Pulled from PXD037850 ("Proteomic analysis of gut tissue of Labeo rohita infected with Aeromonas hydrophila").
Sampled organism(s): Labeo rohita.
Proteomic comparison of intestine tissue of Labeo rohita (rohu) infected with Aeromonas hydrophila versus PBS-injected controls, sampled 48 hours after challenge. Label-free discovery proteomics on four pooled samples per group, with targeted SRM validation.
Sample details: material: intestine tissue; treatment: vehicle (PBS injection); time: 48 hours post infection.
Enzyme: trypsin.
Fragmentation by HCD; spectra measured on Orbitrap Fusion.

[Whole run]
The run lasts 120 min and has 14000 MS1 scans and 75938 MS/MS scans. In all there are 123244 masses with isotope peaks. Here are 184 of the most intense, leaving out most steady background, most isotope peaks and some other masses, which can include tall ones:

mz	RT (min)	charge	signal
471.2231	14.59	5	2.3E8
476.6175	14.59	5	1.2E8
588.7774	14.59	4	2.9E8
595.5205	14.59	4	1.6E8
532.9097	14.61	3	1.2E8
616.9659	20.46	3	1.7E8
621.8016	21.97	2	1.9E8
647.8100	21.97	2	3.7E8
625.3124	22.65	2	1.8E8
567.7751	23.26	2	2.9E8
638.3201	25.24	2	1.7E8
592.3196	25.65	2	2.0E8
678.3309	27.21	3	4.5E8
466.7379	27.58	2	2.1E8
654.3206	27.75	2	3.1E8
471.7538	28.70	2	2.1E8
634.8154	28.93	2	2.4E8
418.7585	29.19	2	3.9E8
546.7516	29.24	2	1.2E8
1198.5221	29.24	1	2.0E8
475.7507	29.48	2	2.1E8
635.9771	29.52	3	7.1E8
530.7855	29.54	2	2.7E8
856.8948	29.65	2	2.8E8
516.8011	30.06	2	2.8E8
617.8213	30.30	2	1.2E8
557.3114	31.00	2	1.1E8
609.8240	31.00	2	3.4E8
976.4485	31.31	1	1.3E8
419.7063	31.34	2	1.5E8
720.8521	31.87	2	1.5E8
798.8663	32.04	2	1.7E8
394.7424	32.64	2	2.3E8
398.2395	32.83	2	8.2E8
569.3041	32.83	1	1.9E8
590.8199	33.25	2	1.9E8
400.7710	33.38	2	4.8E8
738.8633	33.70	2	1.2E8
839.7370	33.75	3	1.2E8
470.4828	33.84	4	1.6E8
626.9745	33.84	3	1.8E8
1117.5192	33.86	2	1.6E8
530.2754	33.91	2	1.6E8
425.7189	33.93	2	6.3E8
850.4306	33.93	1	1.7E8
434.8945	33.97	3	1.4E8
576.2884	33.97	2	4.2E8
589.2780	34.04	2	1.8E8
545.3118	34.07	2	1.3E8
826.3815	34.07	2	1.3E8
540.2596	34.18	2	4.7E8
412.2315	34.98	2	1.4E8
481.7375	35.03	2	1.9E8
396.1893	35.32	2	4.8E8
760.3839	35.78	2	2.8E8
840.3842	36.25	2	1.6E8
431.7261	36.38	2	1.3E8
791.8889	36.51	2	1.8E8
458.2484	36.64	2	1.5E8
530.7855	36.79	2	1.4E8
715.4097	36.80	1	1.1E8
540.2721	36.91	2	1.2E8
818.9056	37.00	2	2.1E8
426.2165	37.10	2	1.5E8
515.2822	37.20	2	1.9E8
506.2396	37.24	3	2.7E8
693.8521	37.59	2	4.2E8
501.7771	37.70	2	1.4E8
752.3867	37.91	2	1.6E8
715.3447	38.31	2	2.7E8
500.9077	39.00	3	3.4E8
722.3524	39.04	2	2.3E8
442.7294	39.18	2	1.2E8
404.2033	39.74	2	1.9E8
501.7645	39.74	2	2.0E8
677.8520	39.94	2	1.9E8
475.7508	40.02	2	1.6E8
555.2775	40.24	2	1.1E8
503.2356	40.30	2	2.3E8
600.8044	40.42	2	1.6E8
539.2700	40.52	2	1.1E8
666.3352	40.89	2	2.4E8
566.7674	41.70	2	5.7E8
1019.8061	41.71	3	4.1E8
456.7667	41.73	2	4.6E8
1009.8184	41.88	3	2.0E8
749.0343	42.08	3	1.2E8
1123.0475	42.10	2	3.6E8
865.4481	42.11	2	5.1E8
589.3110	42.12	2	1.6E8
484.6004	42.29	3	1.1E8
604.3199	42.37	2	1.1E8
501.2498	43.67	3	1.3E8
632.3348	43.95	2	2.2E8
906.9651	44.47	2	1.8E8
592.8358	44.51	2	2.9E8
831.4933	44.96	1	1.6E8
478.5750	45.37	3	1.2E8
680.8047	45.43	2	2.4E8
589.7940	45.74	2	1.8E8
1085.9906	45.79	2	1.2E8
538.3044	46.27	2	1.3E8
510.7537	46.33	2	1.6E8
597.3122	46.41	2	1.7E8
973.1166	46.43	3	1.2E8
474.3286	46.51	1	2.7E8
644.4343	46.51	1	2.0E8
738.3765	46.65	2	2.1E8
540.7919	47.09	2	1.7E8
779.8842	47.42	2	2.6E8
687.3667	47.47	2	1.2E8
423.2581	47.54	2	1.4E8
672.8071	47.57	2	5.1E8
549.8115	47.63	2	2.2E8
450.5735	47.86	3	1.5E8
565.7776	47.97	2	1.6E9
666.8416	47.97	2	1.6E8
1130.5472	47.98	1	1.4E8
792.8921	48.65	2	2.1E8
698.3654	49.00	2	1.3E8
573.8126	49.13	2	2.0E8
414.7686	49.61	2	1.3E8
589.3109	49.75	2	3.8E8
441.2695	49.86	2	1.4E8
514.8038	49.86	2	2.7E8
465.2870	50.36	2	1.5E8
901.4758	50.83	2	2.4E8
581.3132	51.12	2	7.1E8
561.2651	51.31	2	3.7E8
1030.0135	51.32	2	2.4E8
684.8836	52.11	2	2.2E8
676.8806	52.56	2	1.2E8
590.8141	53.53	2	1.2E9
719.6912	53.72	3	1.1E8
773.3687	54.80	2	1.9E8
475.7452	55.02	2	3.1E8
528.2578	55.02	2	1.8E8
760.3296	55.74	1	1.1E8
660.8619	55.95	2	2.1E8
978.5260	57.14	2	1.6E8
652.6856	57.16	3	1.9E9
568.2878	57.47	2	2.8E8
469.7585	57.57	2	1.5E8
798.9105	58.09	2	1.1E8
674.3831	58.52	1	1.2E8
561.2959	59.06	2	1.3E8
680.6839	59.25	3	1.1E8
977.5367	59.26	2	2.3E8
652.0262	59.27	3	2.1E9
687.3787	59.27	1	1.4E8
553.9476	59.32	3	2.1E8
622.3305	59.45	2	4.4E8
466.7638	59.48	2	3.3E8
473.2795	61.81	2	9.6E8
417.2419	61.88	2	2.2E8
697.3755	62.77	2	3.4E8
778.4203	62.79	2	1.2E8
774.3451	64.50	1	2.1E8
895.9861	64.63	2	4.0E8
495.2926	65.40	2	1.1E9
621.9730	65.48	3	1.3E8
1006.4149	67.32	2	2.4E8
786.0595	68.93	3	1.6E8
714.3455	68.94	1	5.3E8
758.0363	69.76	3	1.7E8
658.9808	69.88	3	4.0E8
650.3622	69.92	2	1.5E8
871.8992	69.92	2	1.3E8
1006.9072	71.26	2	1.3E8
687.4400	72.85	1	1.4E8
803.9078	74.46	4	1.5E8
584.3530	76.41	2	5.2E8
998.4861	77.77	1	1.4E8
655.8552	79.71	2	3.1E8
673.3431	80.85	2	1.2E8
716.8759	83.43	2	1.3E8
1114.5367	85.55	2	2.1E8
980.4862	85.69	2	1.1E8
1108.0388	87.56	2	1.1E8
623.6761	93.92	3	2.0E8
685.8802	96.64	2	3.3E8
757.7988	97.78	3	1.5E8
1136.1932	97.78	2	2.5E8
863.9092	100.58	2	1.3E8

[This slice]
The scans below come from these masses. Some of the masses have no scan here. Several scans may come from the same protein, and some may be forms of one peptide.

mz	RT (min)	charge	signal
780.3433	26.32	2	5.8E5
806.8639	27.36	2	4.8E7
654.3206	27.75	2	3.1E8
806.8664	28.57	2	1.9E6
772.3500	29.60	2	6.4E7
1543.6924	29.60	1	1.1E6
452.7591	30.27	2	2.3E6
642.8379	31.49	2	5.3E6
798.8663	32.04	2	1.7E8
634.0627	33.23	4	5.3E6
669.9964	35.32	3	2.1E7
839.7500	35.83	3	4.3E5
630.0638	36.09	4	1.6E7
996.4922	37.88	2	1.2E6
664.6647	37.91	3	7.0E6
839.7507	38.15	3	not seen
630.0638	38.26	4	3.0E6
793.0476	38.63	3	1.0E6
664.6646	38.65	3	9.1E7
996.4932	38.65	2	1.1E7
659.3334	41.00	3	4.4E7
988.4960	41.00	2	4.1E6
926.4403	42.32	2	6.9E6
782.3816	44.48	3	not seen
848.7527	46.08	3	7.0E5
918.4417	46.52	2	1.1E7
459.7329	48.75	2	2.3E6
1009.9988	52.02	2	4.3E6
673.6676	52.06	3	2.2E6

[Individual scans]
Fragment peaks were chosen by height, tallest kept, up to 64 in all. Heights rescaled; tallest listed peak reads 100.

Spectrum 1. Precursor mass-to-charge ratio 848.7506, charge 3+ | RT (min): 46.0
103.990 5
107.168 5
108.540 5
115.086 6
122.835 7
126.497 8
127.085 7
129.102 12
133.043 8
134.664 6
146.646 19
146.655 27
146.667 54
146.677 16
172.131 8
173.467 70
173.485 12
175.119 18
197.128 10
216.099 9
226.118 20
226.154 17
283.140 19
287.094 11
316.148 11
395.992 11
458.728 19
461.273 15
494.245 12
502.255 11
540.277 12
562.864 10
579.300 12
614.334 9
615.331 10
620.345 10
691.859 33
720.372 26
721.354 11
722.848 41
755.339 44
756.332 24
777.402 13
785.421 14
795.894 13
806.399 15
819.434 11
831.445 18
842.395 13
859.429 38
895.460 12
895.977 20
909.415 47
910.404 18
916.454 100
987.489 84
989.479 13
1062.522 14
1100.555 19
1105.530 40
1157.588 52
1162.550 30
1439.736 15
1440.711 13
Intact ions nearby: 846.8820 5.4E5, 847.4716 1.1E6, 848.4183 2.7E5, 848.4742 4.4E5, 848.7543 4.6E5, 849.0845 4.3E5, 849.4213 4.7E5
Assigned peaks: 175.119 = y1, 859.429 = y8, 916.454 = y9, 458.728 = y9++, 987.489 = y10, 494.245 = y10++, 1100.555 = y11, 1157.588 = y12, 579.300 = y12++, 691.859 = y14++, 1439.736 = y15, 720.372 = y15++, 895.460 = y19++, 287.094 = b3, 755.339 = b8, 909.415 = b10, 1105.530 = b12, 1162.550 = b13, 722.848 = b16++, 842.395 = y8-NH3, 806.399 = b18-NH3++, 197.128 = internal PV, 226.118 = internal PQ, 226.154 = internal PK, 283.140 = internal GPQ
Best match: (+43.01)-GDAGPKGEPGPVGPQGLAGPSGEEGKR
ID confidence: 25%

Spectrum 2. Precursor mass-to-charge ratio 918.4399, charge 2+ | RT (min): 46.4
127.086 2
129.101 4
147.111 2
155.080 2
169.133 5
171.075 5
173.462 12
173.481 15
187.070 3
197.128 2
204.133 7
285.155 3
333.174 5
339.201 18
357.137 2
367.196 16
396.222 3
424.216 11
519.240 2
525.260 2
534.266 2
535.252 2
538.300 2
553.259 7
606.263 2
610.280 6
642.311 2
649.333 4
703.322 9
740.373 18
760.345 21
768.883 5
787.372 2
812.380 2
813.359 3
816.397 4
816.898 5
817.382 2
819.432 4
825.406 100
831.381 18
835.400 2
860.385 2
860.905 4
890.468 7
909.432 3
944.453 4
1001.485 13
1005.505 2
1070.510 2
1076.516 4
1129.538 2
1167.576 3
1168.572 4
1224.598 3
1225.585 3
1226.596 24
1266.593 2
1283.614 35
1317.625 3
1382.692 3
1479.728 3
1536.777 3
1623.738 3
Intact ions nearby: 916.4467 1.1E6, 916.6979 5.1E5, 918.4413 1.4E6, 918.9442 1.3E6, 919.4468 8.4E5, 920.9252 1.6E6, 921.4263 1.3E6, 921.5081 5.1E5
Assigned peaks: 147.111 = y1, 204.133 = y2, 333.174 = y3, 519.240 = y5, 606.263 = y6, 703.322 = y7, 760.345 = y8, 831.381 = y9, 944.453 = y10, 1001.485 = y11, 1129.538 = y12, 1226.596 = y13, 1283.614 = y14, 642.311 = y14++, 1382.692 = y15, 1479.728 = y16, 740.373 = y16++, 768.883 = y17++, 825.406 = y18++, 187.070 = b2, 357.137 = b4, 553.259 = b6, 610.280 = b7, 835.400 = b9, 1005.505 = b11, 1317.625 = b15, 129.101 = y1-H2O, 813.359 = y9-H2O, 1266.593 = y14-NH3, 816.397 = y18-H2O++, 816.898 = y18-NH3++, 535.252 = b6-H2O, 817.382 = b9-H2O, 525.260 = a6, 909.432 = precursor-H2O++, 127.086 = internal GP-CO, 155.080 = internal GP, 169.133 = internal PV-CO, 171.075 = internal P(+15.99)G, 197.128 = internal PV, 339.201 = internal LAGP, 367.196 = internal P(+15.99)GPV, 396.222 = internal PQGL, 424.216 = internal P(+15.99)GPVG
Best match: GEP(+15.99)GPVGPQGLAGPSGEEGK
ID confidence: 90%

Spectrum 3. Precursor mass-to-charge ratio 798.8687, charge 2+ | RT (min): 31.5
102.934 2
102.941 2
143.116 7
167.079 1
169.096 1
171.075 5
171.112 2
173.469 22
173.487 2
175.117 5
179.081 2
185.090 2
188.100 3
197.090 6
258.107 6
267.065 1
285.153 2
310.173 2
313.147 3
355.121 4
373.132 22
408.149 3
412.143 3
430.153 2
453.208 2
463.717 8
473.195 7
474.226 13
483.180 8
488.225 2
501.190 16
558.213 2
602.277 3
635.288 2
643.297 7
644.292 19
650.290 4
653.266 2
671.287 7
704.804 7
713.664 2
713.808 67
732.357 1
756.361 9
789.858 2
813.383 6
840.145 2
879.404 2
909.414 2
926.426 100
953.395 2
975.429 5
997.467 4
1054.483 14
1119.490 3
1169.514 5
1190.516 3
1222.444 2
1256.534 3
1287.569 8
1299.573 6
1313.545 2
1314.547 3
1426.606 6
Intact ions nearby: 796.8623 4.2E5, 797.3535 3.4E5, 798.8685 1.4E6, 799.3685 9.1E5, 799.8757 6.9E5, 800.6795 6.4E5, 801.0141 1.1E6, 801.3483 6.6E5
Assigned peaks: 175.117 = y1, 474.226 = y4, 602.277 = y6, 756.361 = y8, 813.383 = y9, 926.426 = y10, 463.717 = y10++, 997.467 = y11, 1054.483 = y12, 1169.514 = y13, 1256.534 = y14, 1313.545 = y15, 1426.606 = y16, 713.808 = y16++, 171.112 = b2, 671.287 = b8, 704.804 = y16-H2O++, 143.116 = a2, 643.297 = a8, 789.858 = precursor-H2O++, 171.075 = internal P(+15.99)G, 185.090 = internal AP(+15.99), 258.107 = internal P(+15.99)GS, 373.132 = internal P(+15.99)GSD, 430.153 = internal P(+15.99)GSDG, 453.208 = internal P(+15.99)GPGGA, 501.190 = internal P(+15.99)GSDGA, 1314.547 = y15 13C
Best match: GLP(+15.99)GSDGAP(+15.99)GPGGAP(+15.99)GER
ID confidence: 75%

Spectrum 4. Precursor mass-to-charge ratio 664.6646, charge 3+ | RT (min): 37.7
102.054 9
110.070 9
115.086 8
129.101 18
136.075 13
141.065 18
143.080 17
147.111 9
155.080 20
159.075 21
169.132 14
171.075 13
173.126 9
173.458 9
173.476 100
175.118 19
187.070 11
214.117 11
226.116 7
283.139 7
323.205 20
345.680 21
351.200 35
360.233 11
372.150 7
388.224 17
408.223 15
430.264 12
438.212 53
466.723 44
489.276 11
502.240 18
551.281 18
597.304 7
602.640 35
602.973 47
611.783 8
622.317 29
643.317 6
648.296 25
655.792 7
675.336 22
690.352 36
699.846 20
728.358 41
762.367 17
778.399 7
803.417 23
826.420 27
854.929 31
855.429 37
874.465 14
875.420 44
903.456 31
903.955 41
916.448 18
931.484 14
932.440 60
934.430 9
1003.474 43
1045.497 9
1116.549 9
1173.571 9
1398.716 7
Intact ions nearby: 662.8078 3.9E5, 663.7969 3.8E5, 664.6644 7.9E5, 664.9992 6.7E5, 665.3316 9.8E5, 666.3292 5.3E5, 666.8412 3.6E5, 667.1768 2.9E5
Compared with scan 2, this peptide measures about 156.11 Da heavier. The peaks in common include scan 2's b2. Moved by the same mass, divided by the ion's charge: that scan's y2 to 360.233 (y3 here), y3 to 489.276 (y4 here), y5 to 675.336 (y6 here), y6 to 762.367 (y7 here), y18++ to 903.456 (y19++ here).
Assigned peaks: 175.118 = y1, 360.233 = y3, 489.276 = y4, 675.336 = y6, 762.367 = y7, 875.420 = y8, 438.212 = y8++, 932.440 = y9, 466.723 = y9++, 1003.474 = y10, 502.240 = y10++, 1116.549 = y11, 1173.571 = y12, 699.846 = y14++, 728.358 = y15++, 826.420 = y17++, 854.929 = y18++, 903.456 = y19++, 602.640 = y19+++, 187.070 = b2, 159.075 = a2, 143.080 = internal GP(+15.99)-CO, 155.080 = internal PG, 171.075 = internal GP(+15.99), 226.116 = internal PQ, 283.139 = internal GPQ, 351.200 = internal PGPV, 408.223 = internal PGPVG, 102.054 = immonium E, 602.973 = y19+++ 13C, 855.429 = y18++ 13C, 903.955 = y19++ 13C
Best match: GEPGPVGPQGLAGP(+15.99)SGEEGKR
ID confidence: 90%

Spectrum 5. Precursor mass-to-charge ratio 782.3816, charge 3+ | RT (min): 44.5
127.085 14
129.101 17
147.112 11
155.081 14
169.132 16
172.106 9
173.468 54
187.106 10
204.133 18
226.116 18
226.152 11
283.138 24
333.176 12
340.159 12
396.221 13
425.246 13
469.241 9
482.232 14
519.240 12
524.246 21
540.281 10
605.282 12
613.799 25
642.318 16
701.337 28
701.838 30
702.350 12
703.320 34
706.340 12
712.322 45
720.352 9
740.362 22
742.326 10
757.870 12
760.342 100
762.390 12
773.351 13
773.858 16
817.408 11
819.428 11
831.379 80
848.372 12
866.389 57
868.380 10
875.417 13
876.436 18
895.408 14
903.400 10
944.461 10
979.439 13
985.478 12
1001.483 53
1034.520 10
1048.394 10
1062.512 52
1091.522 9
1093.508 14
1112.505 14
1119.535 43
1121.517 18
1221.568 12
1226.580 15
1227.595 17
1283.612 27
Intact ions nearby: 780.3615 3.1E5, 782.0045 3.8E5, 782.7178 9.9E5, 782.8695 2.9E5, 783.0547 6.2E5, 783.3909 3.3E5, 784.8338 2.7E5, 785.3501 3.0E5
Against scan 2, this peptide measures about 509.26 Da heavier. Recurring here: scan 2's y3, y5, y7, y8, y9, y10, y11 and y14. Shifted by that mass: scan 2's b4 to 866.389 (b10 here), b6 to 1062.512 (b12 here), b7 to 1119.535 (b13 here).
Assigned peaks: 147.112 = y1, 204.133 = y2, 333.176 = y3, 519.240 = y5, 703.320 = y7, 760.342 = y8, 831.379 = y9, 944.461 = y10, 1001.483 = y11, 613.799 = y13++, 1283.612 = y14, 817.408 = y18++, 712.322 = b8, 866.389 = b10, 1062.512 = b12, 1119.535 = b13, 701.337 = b16++, 129.101 = y1-H2O, 187.106 = y2-NH3, 742.326 = y8-H2O, 1112.505 = y12-NH3, 605.282 = y13-NH3++, 283.138 = b7-H2O++, 1034.520 = a12, 127.085 = internal GP-CO, 155.081 = internal GP, 226.116 = internal PQ, 226.152 = internal PK, 340.159 = internal GPQG, 396.221 = internal PQGL, 701.838 = b16++ 13C
Best match: GDAGPKGEPGPVGPQGLAGPSGEEGK
ID confidence: 99%

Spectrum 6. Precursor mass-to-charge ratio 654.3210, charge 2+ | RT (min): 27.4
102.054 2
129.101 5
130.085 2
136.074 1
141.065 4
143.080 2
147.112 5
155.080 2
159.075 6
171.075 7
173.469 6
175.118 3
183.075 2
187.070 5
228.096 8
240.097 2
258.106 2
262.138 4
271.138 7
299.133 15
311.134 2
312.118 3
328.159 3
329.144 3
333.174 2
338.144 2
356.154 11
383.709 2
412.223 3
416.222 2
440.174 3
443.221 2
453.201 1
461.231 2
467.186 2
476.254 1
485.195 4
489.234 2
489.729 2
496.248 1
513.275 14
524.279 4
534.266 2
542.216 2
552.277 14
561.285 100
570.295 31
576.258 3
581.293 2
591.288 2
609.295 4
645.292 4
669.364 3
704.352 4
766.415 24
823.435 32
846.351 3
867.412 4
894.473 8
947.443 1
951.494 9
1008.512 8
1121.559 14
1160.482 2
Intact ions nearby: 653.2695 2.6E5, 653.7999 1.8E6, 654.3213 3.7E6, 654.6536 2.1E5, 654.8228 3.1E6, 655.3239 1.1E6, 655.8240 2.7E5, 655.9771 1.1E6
Assigned peaks: 175.118 = y1, 416.222 = y4, 513.275 = y5, 570.295 = y6, 669.364 = y7, 766.415 = y8, 383.709 = y8++, 823.435 = y9, 412.223 = y9++, 894.473 = y10, 951.494 = y11, 476.254 = y11++, 1008.512 = y12, 1121.559 = y13, 561.285 = y13++, 187.070 = b2, 485.195 = b6, 542.216 = b7, 496.248 = y5-NH3, 467.186 = b6-H2O, 159.075 = a2, 143.080 = internal P(+15.99)G-CO, 155.080 = internal GP, 171.075 = internal P(+15.99)G, 228.096 = internal P(+15.99)GG, 299.133 = internal P(+15.99)GGA, 356.154 = internal P(+15.99)GGAG, 102.054 = immonium E
Best match: GEP(+15.99)GGAGPVGPP(+15.99)GAR
ID confidence: 75%

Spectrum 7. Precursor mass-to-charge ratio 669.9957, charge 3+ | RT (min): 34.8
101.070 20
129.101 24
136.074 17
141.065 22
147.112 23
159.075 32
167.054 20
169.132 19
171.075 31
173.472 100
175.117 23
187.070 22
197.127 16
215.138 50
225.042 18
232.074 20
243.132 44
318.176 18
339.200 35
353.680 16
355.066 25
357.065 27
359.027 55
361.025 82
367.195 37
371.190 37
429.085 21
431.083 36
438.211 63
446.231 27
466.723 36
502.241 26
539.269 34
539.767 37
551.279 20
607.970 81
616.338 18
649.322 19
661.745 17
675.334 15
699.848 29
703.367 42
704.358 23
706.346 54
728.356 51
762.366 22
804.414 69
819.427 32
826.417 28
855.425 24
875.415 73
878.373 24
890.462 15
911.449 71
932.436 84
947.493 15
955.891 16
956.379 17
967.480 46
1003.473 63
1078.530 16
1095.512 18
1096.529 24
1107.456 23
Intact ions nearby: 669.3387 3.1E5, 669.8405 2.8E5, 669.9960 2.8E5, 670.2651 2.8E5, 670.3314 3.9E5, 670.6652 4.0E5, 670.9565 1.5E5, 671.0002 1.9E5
Compared with scan 4, the neutral mass is about 15.99 Da heavier. Recurring here: scan 4's y8++, y9, y9++, y10, y10++, y14++, y15++ and y17++. Shifted by that mass, divided by the ion's charge: that scan's y19++ to 911.449, y19+++ to 607.970.
Assigned peaks: 175.117 = y1, 675.334 = y6, 762.366 = y7, 875.415 = y8, 438.211 = y8++, 932.436 = y9, 466.723 = y9++, 1003.473 = y10, 502.241 = y10++, 699.848 = y14++, 728.356 = y15++, 826.417 = y17++, 911.449 = y19++, 607.970 = y19+++, 187.070 = b2, 159.075 = a2, 367.195 = internal P(+15.99)GPV, 101.070 = immonium Q
Best match: GEP(+15.99)GPVGPQGLAGP(+15.99)SGEEGKR
ID confidence: 70%

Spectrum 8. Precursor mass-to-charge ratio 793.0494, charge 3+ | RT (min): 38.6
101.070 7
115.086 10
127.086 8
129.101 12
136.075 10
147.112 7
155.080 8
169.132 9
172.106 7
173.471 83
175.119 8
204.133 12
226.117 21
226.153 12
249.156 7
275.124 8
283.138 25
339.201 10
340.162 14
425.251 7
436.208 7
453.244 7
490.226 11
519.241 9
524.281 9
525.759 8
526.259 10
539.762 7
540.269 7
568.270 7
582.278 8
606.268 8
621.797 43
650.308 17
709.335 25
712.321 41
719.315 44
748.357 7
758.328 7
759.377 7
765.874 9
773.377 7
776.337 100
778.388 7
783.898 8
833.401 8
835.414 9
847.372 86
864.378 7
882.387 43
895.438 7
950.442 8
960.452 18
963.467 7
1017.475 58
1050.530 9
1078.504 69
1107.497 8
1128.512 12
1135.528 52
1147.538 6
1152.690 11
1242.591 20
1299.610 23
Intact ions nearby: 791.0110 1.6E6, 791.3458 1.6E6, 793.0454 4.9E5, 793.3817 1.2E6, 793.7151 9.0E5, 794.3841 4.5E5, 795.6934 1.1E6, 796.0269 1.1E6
Against scan 5, the neutral mass is about 32.00 Da heavier. The peaks in common include scan 5's b8, y1, y2 and y5. Shifted by that mass, divided by the ion's charge: that scan's y18++ to 833.401.
Assigned peaks: 147.112 = y1, 204.133 = y2, 519.241 = y5, 606.268 = y6, 719.315 = y7, 776.337 = y8, 847.372 = y9, 960.452 = y10, 1017.475 = y11, 1242.591 = y13, 621.797 = y13++, 1299.610 = y14, 650.308 = y14++, 833.401 = y18++, 526.259 = b6, 712.321 = b8, 882.387 = b10, 490.226 = b11++, 1078.504 = b12, 539.762 = b12++, 1135.528 = b13, 568.270 = b13++, 709.335 = b16++, 765.874 = b17++, 129.101 = y1-H2O, 758.328 = y8-H2O, 1128.512 = y12-NH3, 283.138 = b7-H2O++, 864.378 = b10-H2O, 1107.497 = b25-NH3++, 127.086 = internal GP-CO, 155.080 = internal GP, 226.117 = internal PQ, 226.153 = internal PK, 340.162 = internal GPQG, 524.281 = internal PQGLAG, 101.070 = immonium Q
Best match: GDAGPKGEP(+15.99)GPVGPQGLAGP(+15.99)SGEEGK
ID confidence: 75%

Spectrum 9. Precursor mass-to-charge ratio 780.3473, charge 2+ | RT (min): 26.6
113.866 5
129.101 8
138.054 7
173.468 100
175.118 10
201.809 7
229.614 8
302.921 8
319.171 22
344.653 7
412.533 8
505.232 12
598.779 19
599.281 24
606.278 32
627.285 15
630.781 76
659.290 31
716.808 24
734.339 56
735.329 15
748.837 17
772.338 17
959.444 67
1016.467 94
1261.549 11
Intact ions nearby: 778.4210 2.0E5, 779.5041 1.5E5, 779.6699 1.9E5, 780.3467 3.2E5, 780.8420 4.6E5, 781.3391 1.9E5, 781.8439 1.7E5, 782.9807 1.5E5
Assigned peaks: 175.118 = y1, 319.171 = y3, 505.232 = y5, 606.278 = y6, 734.339 = y8, 959.444 = y10, 1016.467 = y11, 630.781 = y13++, 659.290 = y14++, 598.779 = y13-CH4SO++, 599.281 = y13-CH4SO++ 13C
Best match: GANGPM(+15.99)GPQGATGESGR
ID confidence: 99%

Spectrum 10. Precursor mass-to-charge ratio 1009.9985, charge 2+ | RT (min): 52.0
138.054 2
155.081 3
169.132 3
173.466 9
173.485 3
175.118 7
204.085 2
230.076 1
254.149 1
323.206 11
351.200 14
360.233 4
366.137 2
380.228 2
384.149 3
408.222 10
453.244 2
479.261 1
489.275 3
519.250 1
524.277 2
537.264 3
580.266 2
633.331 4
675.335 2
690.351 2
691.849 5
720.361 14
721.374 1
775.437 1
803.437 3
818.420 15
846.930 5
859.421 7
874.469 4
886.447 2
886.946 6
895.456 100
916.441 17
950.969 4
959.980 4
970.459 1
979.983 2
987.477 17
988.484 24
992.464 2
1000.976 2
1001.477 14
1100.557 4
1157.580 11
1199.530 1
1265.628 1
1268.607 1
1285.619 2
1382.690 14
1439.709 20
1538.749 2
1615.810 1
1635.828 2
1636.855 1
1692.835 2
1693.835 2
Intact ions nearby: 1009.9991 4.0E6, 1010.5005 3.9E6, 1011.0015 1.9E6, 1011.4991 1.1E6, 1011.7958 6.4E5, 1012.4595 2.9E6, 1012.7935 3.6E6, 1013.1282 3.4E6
Compared with scan 4, this peptide measures about 27.01 Da heavier. Shared peaks include scan 4's y1, y3, y4 and y6.
Assigned peaks: 175.118 = y1, 360.233 = y3, 489.275 = y4, 675.335 = y6, 859.421 = y8, 916.441 = y9, 987.477 = y10, 1100.557 = y11, 1157.580 = y12, 1382.690 = y14, 691.849 = y14++, 1439.709 = y15, 720.361 = y15++, 1635.828 = y17, 818.420 = y17++, 1692.835 = y18, 846.930 = y18++, 895.456 = y19++, 959.980 = y20++, 230.076 = b2, 384.149 = b4, 580.266 = b6, 970.459 = y10-NH3, 1268.607 = y13-NH3, 886.447 = y19-H2O++, 886.946 = y19-NH3++, 950.969 = y20-H2O++, 366.137 = b4-H2O, 1000.976 = precursor-H2O++, 1001.477 = precursor-NH3++, 155.081 = internal PG, 254.149 = internal GPV, 351.200 = internal PGPV, 408.222 = internal PGPVG, 479.261 = internal PVGPQ, 524.277 = internal PQGLAG, 1693.835 = y18 13C
Best match: (+43.01)-GEPGPVGPQGLAGPSGEEGKR
ID confidence: 85%

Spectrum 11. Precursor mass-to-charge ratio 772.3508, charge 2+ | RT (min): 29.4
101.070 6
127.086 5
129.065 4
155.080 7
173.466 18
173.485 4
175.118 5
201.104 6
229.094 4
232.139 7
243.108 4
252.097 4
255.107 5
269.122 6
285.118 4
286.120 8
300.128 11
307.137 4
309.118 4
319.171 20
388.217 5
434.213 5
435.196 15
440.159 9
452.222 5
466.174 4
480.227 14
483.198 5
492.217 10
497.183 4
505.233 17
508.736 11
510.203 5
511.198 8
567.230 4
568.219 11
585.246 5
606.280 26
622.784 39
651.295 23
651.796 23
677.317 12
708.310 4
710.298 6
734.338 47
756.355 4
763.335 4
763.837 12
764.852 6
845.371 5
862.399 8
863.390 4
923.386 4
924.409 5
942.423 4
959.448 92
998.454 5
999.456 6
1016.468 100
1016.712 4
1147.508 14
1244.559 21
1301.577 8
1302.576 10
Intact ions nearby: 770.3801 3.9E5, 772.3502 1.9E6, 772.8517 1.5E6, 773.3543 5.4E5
Relative to scan 9, this peptide measures about 15.99 Da lighter. The peaks in common include that scan's y1, y3, y5, y6, y8, y10 and y11. Moved by the same mass, divided by the ion's charge: that scan's y13++ to 622.784, y14++ to 651.295.
Assigned peaks: 175.118 = y1, 232.139 = y2, 319.171 = y3, 505.233 = y5, 606.280 = y6, 677.317 = y7, 734.338 = y8, 862.399 = y9, 959.448 = y10, 480.227 = y10++, 1016.468 = y11, 508.736 = y11++, 1147.508 = y12, 1244.559 = y13, 622.784 = y13++, 1301.577 = y14, 651.295 = y14++, 708.310 = y15++, 129.065 = b2, 243.108 = b3, 300.128 = b4, 585.246 = b7, 845.371 = y9-NH3, 942.423 = y10-NH3, 998.454 = y11-H2O, 511.198 = b6-NH3, 567.230 = b7-H2O, 568.219 = b7-NH3, 101.070 = a2, 763.335 = precursor-H2O++, 763.837 = precursor-NH3++, 127.086 = internal GP-CO, 155.080 = internal GP, 269.122 = internal NGP, 286.120 = internal GPM, 651.796 = y14++ 13C, 999.456 = y11-H2O 13C, 1302.576 = y14 13C
Best match: GANGPMGPQGATGESGR
ID confidence: 99%

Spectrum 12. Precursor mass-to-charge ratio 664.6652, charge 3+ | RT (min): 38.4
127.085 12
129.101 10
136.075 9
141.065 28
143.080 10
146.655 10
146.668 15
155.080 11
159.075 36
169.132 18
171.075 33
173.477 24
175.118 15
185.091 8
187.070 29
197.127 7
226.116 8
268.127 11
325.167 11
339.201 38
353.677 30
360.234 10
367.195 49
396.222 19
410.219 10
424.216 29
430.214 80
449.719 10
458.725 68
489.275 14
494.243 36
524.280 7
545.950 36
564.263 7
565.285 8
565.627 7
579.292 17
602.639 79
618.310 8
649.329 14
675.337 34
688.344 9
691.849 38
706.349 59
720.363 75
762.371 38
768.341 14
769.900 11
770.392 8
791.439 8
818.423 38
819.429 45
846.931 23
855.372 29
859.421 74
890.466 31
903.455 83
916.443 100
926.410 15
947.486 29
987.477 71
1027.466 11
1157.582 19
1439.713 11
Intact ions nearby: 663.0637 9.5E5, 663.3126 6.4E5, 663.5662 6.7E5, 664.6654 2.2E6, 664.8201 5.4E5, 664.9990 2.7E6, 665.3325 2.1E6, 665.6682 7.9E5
The same precursor as scan 4. A modification may sit on another residue here, which would move the fragments between the two sites. Recurring here: that scan's b2, y1, y3, y4, y6, y7, y19++ and y19+++.
Assigned peaks: 175.118 = y1, 360.234 = y3, 489.275 = y4, 618.310 = y5, 675.337 = y6, 762.371 = y7, 859.421 = y8, 430.214 = y8++, 916.443 = y9, 458.725 = y9++, 987.477 = y10, 494.243 = y10++, 1157.582 = y12, 579.292 = y12++, 691.849 = y14++, 1439.713 = y15, 720.363 = y15++, 769.900 = y16++, 818.423 = y17++, 846.931 = y18++, 903.455 = y19++, 602.639 = y19+++, 187.070 = b2, 449.719 = y9-H2O++, 159.075 = a2, 127.085 = internal GP-CO, 143.080 = internal P(+15.99)G-CO, 155.080 = internal GP, 169.132 = internal PV-CO, 171.075 = internal P(+15.99)G, 185.091 = internal PS, 197.127 = internal PV, 226.116 = internal PQ, 268.127 = internal P(+15.99)GP, 339.201 = internal LAGP, 367.195 = internal P(+15.99)GPV, 396.222 = internal PQGL, 424.216 = internal P(+15.99)GPVG, 524.280 = internal PQGLAG
Best match: GEP(+15.99)GPVGPQGLAGPSGEEGKR
ID confidence: 90%

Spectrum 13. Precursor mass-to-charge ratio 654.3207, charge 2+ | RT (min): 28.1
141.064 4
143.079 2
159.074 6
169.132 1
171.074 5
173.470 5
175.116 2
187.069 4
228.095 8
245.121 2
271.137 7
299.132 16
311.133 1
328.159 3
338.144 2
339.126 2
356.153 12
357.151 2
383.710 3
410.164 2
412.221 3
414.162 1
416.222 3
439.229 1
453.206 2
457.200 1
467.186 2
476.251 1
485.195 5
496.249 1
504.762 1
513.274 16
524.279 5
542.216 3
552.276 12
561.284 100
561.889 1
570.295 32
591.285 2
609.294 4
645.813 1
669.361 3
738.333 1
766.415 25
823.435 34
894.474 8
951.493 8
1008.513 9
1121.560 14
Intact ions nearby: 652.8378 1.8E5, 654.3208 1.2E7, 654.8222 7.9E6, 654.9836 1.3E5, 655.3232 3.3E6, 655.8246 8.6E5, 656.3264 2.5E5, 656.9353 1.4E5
Assigned peaks: 175.116 = y1, 416.222 = y4, 513.274 = y5, 570.295 = y6, 669.361 = y7, 766.415 = y8, 383.710 = y8++, 823.435 = y9, 412.221 = y9++, 894.474 = y10, 951.493 = y11, 476.251 = y11++, 1008.513 = y12, 504.762 = y12++, 1121.560 = y13, 561.284 = y13++, 187.069 = b2, 414.162 = b5, 485.195 = b6, 542.216 = b7, 738.333 = b9, 496.249 = y5-NH3, 439.229 = y10-NH3++, 339.126 = b4-H2O, 467.186 = b6-H2O, 159.074 = a2, 457.200 = a6, 143.079 = internal P(+15.99)G-CO, 171.074 = internal P(+15.99)G, 228.095 = internal P(+15.99)GG, 299.132 = internal P(+15.99)GGA, 356.153 = internal P(+15.99)GGAG, 453.206 = internal P(+15.99)GGAGP
Best match: GEP(+15.99)GGAGPVGPP(+15.99)GAR
ID confidence: 75%

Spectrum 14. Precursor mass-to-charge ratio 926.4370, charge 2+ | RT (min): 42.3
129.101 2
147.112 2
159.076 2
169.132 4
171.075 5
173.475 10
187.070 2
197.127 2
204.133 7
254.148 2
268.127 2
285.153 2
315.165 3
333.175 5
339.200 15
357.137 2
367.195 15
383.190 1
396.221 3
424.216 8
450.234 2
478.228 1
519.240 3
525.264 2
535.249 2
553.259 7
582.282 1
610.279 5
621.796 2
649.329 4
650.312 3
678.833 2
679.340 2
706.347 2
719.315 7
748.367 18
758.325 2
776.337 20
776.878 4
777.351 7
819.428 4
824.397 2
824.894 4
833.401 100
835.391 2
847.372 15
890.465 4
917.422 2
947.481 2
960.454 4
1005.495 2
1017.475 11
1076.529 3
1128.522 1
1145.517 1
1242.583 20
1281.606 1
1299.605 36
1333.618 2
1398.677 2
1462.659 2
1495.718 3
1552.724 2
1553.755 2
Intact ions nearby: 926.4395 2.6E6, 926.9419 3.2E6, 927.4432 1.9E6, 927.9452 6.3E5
Relative to scan 2, the neutral mass is about 15.99 Da heavier. The peaks in common include that scan's b6, b7, b9, b11, y1, y2, y3 and y5. Moved by the same mass: scan 2's b15 to 1333.618, y7 to 719.315, y8 to 776.337, y9 to 847.372, y10 to 960.454.
Assigned peaks: 147.112 = y1, 204.133 = y2, 333.175 = y3, 519.240 = y5, 719.315 = y7, 776.337 = y8, 847.372 = y9, 960.454 = y10, 1017.475 = y11, 1242.583 = y13, 621.796 = y13++, 1299.605 = y14, 650.312 = y14++, 1398.677 = y15, 1495.718 = y16, 748.367 = y16++, 776.878 = y17++, 833.401 = y18++, 187.070 = b2, 357.137 = b4, 553.259 = b6, 610.279 = b7, 835.391 = b9, 1005.495 = b11, 1076.529 = b12, 1333.618 = b15, 129.101 = y1-H2O, 315.165 = y3-H2O, 758.325 = y8-H2O, 1281.606 = y14-H2O, 824.397 = y18-H2O++, 824.894 = y18-NH3++, 535.249 = b6-H2O, 159.076 = a2, 525.264 = a6, 582.282 = a7, 917.422 = precursor-H2O++, 169.132 = internal PV-CO, 171.075 = internal P(+15.99)G, 197.127 = internal PV, 254.148 = internal GPV, 268.127 = internal P(+15.99)GP, 367.195 = internal P(+15.99)GPV, 396.221 = internal PQGL, 424.216 = internal P(+15.99)GPVG
Best match: GEP(+15.99)GPVGPQGLAGP(+15.99)SGEEGK
ID confidence: 75%

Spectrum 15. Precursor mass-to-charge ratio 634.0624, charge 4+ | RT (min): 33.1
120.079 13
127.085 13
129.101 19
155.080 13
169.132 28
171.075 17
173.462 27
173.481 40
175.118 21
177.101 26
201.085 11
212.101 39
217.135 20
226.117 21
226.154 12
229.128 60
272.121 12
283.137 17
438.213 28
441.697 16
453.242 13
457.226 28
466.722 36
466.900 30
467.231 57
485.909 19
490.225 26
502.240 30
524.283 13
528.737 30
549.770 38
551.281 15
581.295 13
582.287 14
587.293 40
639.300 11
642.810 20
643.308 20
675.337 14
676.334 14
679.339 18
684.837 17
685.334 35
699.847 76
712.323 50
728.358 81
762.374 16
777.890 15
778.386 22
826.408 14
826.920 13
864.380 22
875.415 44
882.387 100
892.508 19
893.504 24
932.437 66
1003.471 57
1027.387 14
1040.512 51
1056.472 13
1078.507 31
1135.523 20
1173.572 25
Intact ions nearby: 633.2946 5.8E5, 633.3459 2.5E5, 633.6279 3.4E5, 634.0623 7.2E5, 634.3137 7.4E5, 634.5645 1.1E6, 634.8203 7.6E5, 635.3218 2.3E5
Assigned peaks: 175.118 = y1, 675.337 = y6, 762.374 = y7, 875.415 = y8, 438.213 = y8++, 932.437 = y9, 466.722 = y9++, 1003.471 = y10, 502.240 = y10++, 1173.572 = y12, 587.293 = y12++, 699.847 = y14++, 466.900 = y14+++, 728.358 = y15++, 485.909 = y15+++, 777.890 = y16++, 551.281 = y17+++, 712.323 = b8, 882.387 = b10, 441.697 = b10++, 490.225 = b11++, 1078.507 = b12, 1135.523 = b13, 642.810 = y13-NH3++, 283.137 = b7-H2O++, 864.380 = b10-H2O, 127.085 = internal GP-CO, 155.080 = internal GP, 171.075 = internal P(+15.99)G, 201.085 = internal P(+15.99)S, 226.117 = internal PQ, 226.154 = internal PK, 524.283 = internal PQGLAG, 582.287 = internal PKGEP(+15.99)G, 643.308 = y13-NH3++ 13C, 778.386 = y16++ 13C
Best match: GDAGPKGEP(+15.99)GPVGPQGLAGP(+15.99)SGEEGKR
ID confidence: 40%

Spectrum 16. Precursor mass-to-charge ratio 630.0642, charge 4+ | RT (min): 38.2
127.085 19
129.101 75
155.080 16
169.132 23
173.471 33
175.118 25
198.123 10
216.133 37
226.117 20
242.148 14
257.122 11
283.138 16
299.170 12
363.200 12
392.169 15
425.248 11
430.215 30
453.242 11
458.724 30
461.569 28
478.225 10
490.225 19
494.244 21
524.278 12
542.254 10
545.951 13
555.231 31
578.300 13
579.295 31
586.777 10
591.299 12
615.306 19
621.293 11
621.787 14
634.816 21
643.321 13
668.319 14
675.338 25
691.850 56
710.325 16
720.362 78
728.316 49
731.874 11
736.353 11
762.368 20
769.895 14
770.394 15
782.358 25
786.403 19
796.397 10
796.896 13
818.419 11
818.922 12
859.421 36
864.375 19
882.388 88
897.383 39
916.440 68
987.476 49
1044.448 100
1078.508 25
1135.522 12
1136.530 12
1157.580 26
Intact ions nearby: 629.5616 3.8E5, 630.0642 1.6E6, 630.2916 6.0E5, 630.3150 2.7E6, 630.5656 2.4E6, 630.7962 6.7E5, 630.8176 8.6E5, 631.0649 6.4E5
Compared with scan 12, this peptide measures about 525.25 Da heavier. The peaks in common include scan 12's y10, y10++, y12, y12++, y14++, y15++, y16++ and y17++.
Assigned peaks: 175.118 = y1, 675.338 = y6, 762.368 = y7, 859.421 = y8, 430.215 = y8++, 916.440 = y9, 458.724 = y9++, 987.476 = y10, 494.244 = y10++, 1157.580 = y12, 579.295 = y12++, 643.321 = y13++, 691.850 = y14++, 461.569 = y14+++, 720.362 = y15++, 769.895 = y16++, 818.419 = y17++, 545.951 = y17+++, 542.254 = b6, 728.316 = b8, 882.388 = b10, 490.225 = b11++, 1078.508 = b12, 1135.522 = b13, 634.816 = y13-NH3++, 864.375 = b10-H2O, 127.085 = internal PG-CO, 155.080 = internal PG, 198.123 = internal PQ-CO, 226.117 = internal PQ, 242.148 = internal P(+15.99)K, 283.138 = internal GPQ, 299.170 = internal GP(+15.99)K, 524.278 = internal PQGLAG, 770.394 = y16++ 13C, 818.922 = y17++ 13C, 1136.530 = b13 13C
Best match: GDAGP(+15.99)KGEPGPVGPQGLAGPSGEEGKR
ID confidence: 65%

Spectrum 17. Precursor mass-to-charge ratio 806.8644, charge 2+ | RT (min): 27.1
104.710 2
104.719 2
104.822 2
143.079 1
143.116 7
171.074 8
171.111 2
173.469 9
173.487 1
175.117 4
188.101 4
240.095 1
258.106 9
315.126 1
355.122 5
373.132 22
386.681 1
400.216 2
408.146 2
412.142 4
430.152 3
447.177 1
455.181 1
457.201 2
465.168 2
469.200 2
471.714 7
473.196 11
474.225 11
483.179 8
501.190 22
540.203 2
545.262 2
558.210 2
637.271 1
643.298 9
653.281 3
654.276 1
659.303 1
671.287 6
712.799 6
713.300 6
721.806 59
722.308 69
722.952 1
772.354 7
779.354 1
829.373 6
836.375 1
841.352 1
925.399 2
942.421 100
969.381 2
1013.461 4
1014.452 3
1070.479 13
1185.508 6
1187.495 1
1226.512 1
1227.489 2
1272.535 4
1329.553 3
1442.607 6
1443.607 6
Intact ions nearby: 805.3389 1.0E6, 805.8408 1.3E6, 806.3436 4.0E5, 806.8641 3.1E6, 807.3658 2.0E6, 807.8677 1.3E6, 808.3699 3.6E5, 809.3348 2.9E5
Assigned peaks: 175.117 = y1, 474.225 = y4, 545.262 = y5, 659.303 = y7, 772.354 = y8, 829.373 = y9, 942.421 = y10, 471.714 = y10++, 1013.461 = y11, 1070.479 = y12, 1185.508 = y13, 1272.535 = y14, 1329.553 = y15, 1442.607 = y16, 721.806 = y16++, 171.111 = b2, 671.287 = b8, 841.352 = b10, 457.201 = y4-NH3, 925.399 = y10-NH3, 712.799 = y16-H2O++, 713.300 = y16-NH3++, 653.281 = b8-H2O, 143.116 = a2, 643.298 = a8, 143.079 = internal P(+15.99)G-CO, 171.074 = internal P(+15.99)G, 240.095 = internal P(+15.99)GS-H2O, 258.106 = internal P(+15.99)GS, 373.132 = internal P(+15.99)GSD, 430.152 = internal P(+15.99)GSDG, 469.200 = internal P(+15.99)GP(+15.99)GGA, 501.190 = internal P(+15.99)GSDGA, 722.308 = y16++ 13C, 1443.607 = y16 13C
Best match: GLP(+15.99)GSDGAP(+15.99)GP(+15.99)GGAP(+15.99)GER
ID confidence: 75%

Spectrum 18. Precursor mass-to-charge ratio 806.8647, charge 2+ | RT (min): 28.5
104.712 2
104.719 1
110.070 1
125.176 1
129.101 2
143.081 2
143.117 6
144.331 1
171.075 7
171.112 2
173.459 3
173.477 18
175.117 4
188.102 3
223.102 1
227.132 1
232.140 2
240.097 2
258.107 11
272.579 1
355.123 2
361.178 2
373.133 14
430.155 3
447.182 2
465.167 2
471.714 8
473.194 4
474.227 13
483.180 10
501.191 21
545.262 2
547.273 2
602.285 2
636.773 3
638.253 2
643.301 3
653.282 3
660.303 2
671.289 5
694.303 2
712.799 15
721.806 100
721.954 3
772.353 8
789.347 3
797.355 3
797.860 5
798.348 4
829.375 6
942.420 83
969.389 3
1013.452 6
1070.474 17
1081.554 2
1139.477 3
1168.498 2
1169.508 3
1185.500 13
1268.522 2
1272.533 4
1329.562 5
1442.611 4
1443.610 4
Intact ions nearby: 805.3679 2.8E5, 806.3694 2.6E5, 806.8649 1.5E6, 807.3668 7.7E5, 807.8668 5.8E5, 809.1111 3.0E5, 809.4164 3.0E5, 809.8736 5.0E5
Assigned peaks: 175.117 = y1, 361.178 = y3, 474.227 = y4, 545.262 = y5, 602.285 = y6, 772.353 = y8, 829.375 = y9, 942.420 = y10, 471.714 = y10++, 1013.452 = y11, 1070.474 = y12, 1185.500 = y13, 1272.533 = y14, 636.773 = y14++, 1329.562 = y15, 1442.611 = y16, 721.806 = y16++, 171.112 = b2, 671.289 = b8, 1139.477 = b14, 1168.498 = y13-NH3, 712.799 = y16-H2O++, 653.282 = b8-H2O, 143.117 = a2, 643.301 = a8, 797.860 = precursor-H2O++, 798.348 = precursor-NH3++, 143.081 = internal P(+15.99)G-CO, 171.075 = internal P(+15.99)G, 240.097 = internal P(+15.99)GS-H2O, 258.107 = internal P(+15.99)GS, 373.133 = internal P(+15.99)GSD, 430.155 = internal P(+15.99)GSDG, 501.191 = internal P(+15.99)GSDGA, 1169.508 = y13-NH3 13C, 1443.610 = y16 13C
Best match: GLP(+15.99)GSDGAP(+15.99)GP(+15.99)GGAP(+15.99)GER
ID confidence: 75%

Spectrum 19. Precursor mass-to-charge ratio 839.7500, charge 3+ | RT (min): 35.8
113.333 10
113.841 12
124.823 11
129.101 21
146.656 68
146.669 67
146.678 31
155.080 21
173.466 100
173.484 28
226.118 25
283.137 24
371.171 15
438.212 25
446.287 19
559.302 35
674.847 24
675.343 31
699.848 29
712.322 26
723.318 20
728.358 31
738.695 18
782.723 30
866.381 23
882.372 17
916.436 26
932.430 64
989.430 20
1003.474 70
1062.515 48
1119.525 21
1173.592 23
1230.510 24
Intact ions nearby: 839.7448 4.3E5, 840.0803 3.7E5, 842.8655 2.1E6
Assigned peaks: 675.343 = y6, 438.212 = y8++, 932.430 = y9, 1003.474 = y10, 699.848 = y14++, 728.358 = y15++, 712.322 = b8, 1062.515 = b12, 283.137 = b7-H2O++, 226.118 = internal AGP
Best match: GDAGPKGEPGPVGPQGLAGP(+15.99)SGEEGKR
ID confidence: 35%

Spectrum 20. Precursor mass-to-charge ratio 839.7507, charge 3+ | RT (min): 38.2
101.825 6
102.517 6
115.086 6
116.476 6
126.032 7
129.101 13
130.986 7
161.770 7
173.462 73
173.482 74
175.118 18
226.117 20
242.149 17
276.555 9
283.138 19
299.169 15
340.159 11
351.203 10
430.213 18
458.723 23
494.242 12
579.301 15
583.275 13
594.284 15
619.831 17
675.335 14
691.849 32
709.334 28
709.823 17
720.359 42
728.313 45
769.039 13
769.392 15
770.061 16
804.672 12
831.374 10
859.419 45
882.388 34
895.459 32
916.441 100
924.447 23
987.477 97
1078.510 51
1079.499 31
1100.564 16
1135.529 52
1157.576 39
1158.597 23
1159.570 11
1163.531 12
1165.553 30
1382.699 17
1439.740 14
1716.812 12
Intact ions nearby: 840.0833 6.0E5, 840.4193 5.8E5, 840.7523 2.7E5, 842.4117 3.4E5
Assigned peaks: 175.118 = y1, 675.335 = y6, 859.419 = y8, 430.213 = y8++, 916.441 = y9, 458.723 = y9++, 987.477 = y10, 494.242 = y10++, 1100.564 = y11, 1157.576 = y12, 579.301 = y12++, 1382.699 = y14, 691.849 = y14++, 720.359 = y15++, 895.459 = y19++, 728.313 = b8, 882.388 = b10, 1078.510 = b12, 1135.529 = b13, 709.334 = b16++, 1079.499 = b24++, 1163.531 = b26-NH3++, 226.117 = internal PQ, 242.149 = internal P(+15.99)K, 283.138 = internal GPQ, 299.169 = internal GP(+15.99)K, 340.159 = internal GPQG, 351.203 = internal PGPV
Best match: GDAGP(+15.99)KGEPGPVGPQGLAGPSGEEGKR
ID confidence: 35%

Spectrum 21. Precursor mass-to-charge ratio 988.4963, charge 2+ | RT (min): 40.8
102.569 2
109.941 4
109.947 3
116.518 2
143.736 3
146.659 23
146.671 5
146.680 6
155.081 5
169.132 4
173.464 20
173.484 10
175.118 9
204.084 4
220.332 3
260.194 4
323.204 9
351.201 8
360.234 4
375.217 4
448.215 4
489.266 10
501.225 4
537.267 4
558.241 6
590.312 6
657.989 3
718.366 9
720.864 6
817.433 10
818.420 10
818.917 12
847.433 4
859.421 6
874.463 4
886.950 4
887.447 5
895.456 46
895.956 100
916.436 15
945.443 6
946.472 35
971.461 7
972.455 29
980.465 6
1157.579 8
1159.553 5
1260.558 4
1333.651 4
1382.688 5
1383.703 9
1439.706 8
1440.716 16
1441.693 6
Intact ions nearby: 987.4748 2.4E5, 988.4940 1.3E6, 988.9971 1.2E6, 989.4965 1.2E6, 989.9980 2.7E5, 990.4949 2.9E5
Against scan 4, the neutral mass is about 15.99 Da lighter. Recurring here: scan 4's y1 and y3. Shifted by that mass, divided by the ion's charge: scan 4's y8 to 859.421, y9 to 916.436, y12 to 1157.579, y17++ to 818.420, y19++ to 895.456.
Assigned peaks: 175.118 = y1, 360.234 = y3, 859.421 = y8, 916.436 = y9, 1157.579 = y12, 1382.688 = y14, 1439.706 = y15, 818.420 = y17++, 895.456 = y19++, 537.267 = b6, 886.950 = y19-NH3++, 351.201 = internal PGPV, 818.917 = y17++ 13C, 887.447 = y19-NH3++ 13C
Best match: GEPGPVGPQGLAGPSGEEGKR
ID confidence: 90%

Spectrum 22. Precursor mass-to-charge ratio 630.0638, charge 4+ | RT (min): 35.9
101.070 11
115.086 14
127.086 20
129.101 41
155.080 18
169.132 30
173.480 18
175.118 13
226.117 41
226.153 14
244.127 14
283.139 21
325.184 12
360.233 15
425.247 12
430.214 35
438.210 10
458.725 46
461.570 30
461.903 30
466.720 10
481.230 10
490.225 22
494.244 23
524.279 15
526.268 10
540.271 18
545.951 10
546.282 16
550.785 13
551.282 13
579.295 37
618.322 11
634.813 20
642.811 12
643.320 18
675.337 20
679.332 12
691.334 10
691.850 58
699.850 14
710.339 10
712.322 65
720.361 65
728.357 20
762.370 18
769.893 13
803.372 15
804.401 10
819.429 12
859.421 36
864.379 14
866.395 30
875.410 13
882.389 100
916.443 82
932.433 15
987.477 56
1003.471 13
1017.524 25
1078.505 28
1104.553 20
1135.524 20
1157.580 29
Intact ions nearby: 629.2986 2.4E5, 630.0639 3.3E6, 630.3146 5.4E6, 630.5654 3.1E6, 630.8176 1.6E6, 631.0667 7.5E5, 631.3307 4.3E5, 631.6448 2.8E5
Compared with scan 12, this peptide measures about 525.25 Da heavier. The peaks in common include scan 12's y9++, y10, y10++, y12, y12++, y14++, y15++ and y16++. Moved by the same mass: that scan's b2 to 712.322 (b8 here).
Assigned peaks: 175.118 = y1, 360.233 = y3, 618.322 = y5, 675.337 = y6, 762.370 = y7, 859.421 = y8, 430.214 = y8++, 916.443 = y9, 458.725 = y9++, 987.477 = y10, 494.244 = y10++, 550.785 = y11++, 1157.580 = y12, 579.295 = y12++, 643.320 = y13++, 691.850 = y14++, 461.570 = y14+++, 720.361 = y15++, 769.893 = y16++, 545.951 = y17+++, 712.322 = b8, 882.389 = b10, 490.225 = b11++, 1078.505 = b12, 1135.524 = b13, 634.813 = y13-NH3++, 283.139 = b7-H2O++, 864.379 = b10-H2O, 127.086 = internal GP-CO, 155.080 = internal GP, 226.117 = internal PQ, 226.153 = internal PK, 524.279 = internal PQGLAG, 101.070 = immonium Q, 461.903 = y14+++ 13C, 546.282 = y17+++ 13C, 551.282 = y11++ 13C
Best match: GDAGPKGEP(+15.99)GPVGPQGLAGPSGEEGKR
ID confidence: 70%

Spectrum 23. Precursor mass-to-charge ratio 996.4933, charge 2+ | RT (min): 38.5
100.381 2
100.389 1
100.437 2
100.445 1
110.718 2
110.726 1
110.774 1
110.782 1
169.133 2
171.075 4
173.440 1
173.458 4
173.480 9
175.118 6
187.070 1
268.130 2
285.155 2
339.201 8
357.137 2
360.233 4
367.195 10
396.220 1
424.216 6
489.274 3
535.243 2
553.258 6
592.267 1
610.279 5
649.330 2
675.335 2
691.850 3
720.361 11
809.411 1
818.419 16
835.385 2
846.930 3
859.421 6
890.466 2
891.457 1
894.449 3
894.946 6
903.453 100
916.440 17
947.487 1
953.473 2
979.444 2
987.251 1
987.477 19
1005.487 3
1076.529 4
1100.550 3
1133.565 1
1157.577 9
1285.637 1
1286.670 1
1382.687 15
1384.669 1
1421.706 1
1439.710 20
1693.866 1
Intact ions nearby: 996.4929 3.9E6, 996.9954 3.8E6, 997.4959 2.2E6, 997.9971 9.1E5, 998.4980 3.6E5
Same neutral mass as scan 4, in a different charge state. A modification may sit on another residue here, which would move the fragments between the two sites. The peaks in common include scan 4's b2, y1, y3, y4, y6 and y19++.
Assigned peaks: 175.118 = y1, 360.233 = y3, 489.274 = y4, 675.335 = y6, 859.421 = y8, 916.440 = y9, 987.477 = y10, 1100.550 = y11, 1157.577 = y12, 1285.637 = y13, 1382.687 = y14, 691.850 = y14++, 1439.710 = y15, 720.361 = y15++, 818.419 = y17++, 846.930 = y18++, 903.453 = y19++, 187.070 = b2, 357.137 = b4, 553.258 = b6, 610.279 = b7, 835.385 = b9, 1005.487 = b11, 1076.529 = b12, 1421.706 = y15-H2O, 809.411 = y17-H2O++, 894.449 = y19-H2O++, 894.946 = y19-NH3++, 535.243 = b6-H2O, 592.267 = b7-H2O, 171.075 = internal P(+15.99)G, 339.201 = internal LAGP, 367.195 = internal P(+15.99)GPV, 396.220 = internal PQGL, 424.216 = internal P(+15.99)GPVG
Best match: GEP(+15.99)GPVGPQGLAGPSGEEGKR
ID confidence: 75%

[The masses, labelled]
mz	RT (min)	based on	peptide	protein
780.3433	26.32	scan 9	GANGPM(+15.99)GPQGATGESGR	Collagen alpha-1(I) chain (A0ABQ8M7K3)
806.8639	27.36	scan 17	GLP(+15.99)GSDGAP(+15.99)GP(+15.99)GGAP(+15.99)GER (uncertain)	Collagen alpha-1(I) chain (A0ABQ8M7K3), if the peptide is right
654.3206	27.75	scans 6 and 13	GEP(+15.99)GGAGPVGPP(+15.99)GAR (uncertain)	Collagen alpha-1(I) chain (A0ABQ8M7K3), if the peptide is right
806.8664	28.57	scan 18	GLP(+15.99)GSDGAP(+15.99)GP(+15.99)GGAP(+15.99)GER (uncertain)	Collagen alpha-1(I) chain (A0ABQ8M7K3), if the peptide is right
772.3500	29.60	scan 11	GANGPMGPQGATGESGR	Collagen alpha-1(I) chain (A0ABQ8M7K3)
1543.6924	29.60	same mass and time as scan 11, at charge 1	GANGPMGPQGATGESGR	Collagen alpha-1(I) chain (A0ABQ8M7K3)
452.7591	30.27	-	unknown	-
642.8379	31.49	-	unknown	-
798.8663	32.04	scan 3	GLP(+15.99)GSDGAP(+15.99)GPGGAP(+15.99)GER (uncertain)	Collagen alpha-1(I) chain (A0ABQ8M7K3), if the peptide is right
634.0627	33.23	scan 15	GDAGPKGEP(+15.99)GPVGPQGLAGP(+15.99)SGEEGKR (only a guess)	Collagen alpha-1(I) chain (A0ABQ8M7K3), if the peptide is right
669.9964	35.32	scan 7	GEP(+15.99)GPVGPQGLAGP(+15.99)SGEEGKR (uncertain)	Collagen alpha-1(I) chain (A0ABQ8M7K3), if the peptide is right
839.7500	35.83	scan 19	GDAGPKGEPGPVGPQGLAGP(+15.99)SGEEGKR (only a guess)	Collagen alpha-1(I) chain (A0ABQ8M7K3), if the peptide is right
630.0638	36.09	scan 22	GDAGPKGEP(+15.99)GPVGPQGLAGPSGEEGKR (uncertain)	Collagen alpha-1(I) chain (A0ABQ8M7K3), if the peptide is right
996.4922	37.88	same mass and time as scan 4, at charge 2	GEPGPVGPQGLAGP(+15.99)SGEEGKR	Collagen alpha-1(I) chain (A0ABQ8M7K3)
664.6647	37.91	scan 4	GEPGPVGPQGLAGP(+15.99)SGEEGKR	Collagen alpha-1(I) chain (A0ABQ8M7K3)
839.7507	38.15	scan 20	GDAGP(+15.99)KGEPGPVGPQGLAGPSGEEGKR (only a guess)	Collagen alpha-1(I) chain (A0ABQ8M7K3), if the peptide is right
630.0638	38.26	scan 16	GDAGP(+15.99)KGEPGPVGPQGLAGPSGEEGKR (uncertain)	Collagen alpha-1(I) chain (A0ABQ8M7K3), if the peptide is right
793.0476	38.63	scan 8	GDAGPKGEP(+15.99)GPVGPQGLAGP(+15.99)SGEEGK (uncertain)	Collagen alpha-1(I) chain (A0ABQ8M7K3), if the peptide is right
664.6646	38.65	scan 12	GEP(+15.99)GPVGPQGLAGPSGEEGKR	Collagen alpha-1(I) chain (A0ABQ8M7K3)
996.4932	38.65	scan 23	GEP(+15.99)GPVGPQGLAGPSGEEGKR (uncertain)	Collagen alpha-1(I) chain (A0ABQ8M7K3), if the peptide is right
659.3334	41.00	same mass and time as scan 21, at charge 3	GEPGPVGPQGLAGPSGEEGKR	Collagen alpha-1(I) chain (A0ABQ8M7K3)
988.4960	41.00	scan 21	GEPGPVGPQGLAGPSGEEGKR	Collagen alpha-1(I) chain (A0ABQ8M7K3)
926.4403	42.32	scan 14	GEP(+15.99)GPVGPQGLAGP(+15.99)SGEEGK (uncertain)	Collagen alpha-1(I) chain (A0ABQ8M7K3), if the peptide is right
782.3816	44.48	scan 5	GDAGPKGEPGPVGPQGLAGPSGEEGK	Collagen alpha-1(I) chain (A0ABQ8M7K3)
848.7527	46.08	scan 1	(+43.01)-GDAGPKGEPGPVGPQGLAGPSGEEGKR (only a guess)	Collagen alpha-1(I) chain (A0ABQ8M7K3), if the peptide is right
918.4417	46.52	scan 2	GEP(+15.99)GPVGPQGLAGPSGEEGK	Collagen alpha-1(I) chain (A0ABQ8M7K3)
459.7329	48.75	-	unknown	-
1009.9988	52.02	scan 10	(+43.01)-GEPGPVGPQGLAGPSGEEGKR	Collagen alpha-1(I) chain (A0ABQ8M7K3)
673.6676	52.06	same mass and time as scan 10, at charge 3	(+43.01)-GEPGPVGPQGLAGPSGEEGKR	Collagen alpha-1(I) chain (A0ABQ8M7K3)

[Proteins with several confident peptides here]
- Scans 2, 4, 5, 9, 10, 11, 12 and 21: 4 peptides of Collagen alpha-1(I) chain (H4Q32_017025, A0ABQ8M7K3). These scans cover residues 424-450 and 493-509 of its 1468 residues. Scans 1, 3, 6, 7, 8, 13, 14, 15, 16, 17, 18, 19, 20, 22 and 23 may belong here too.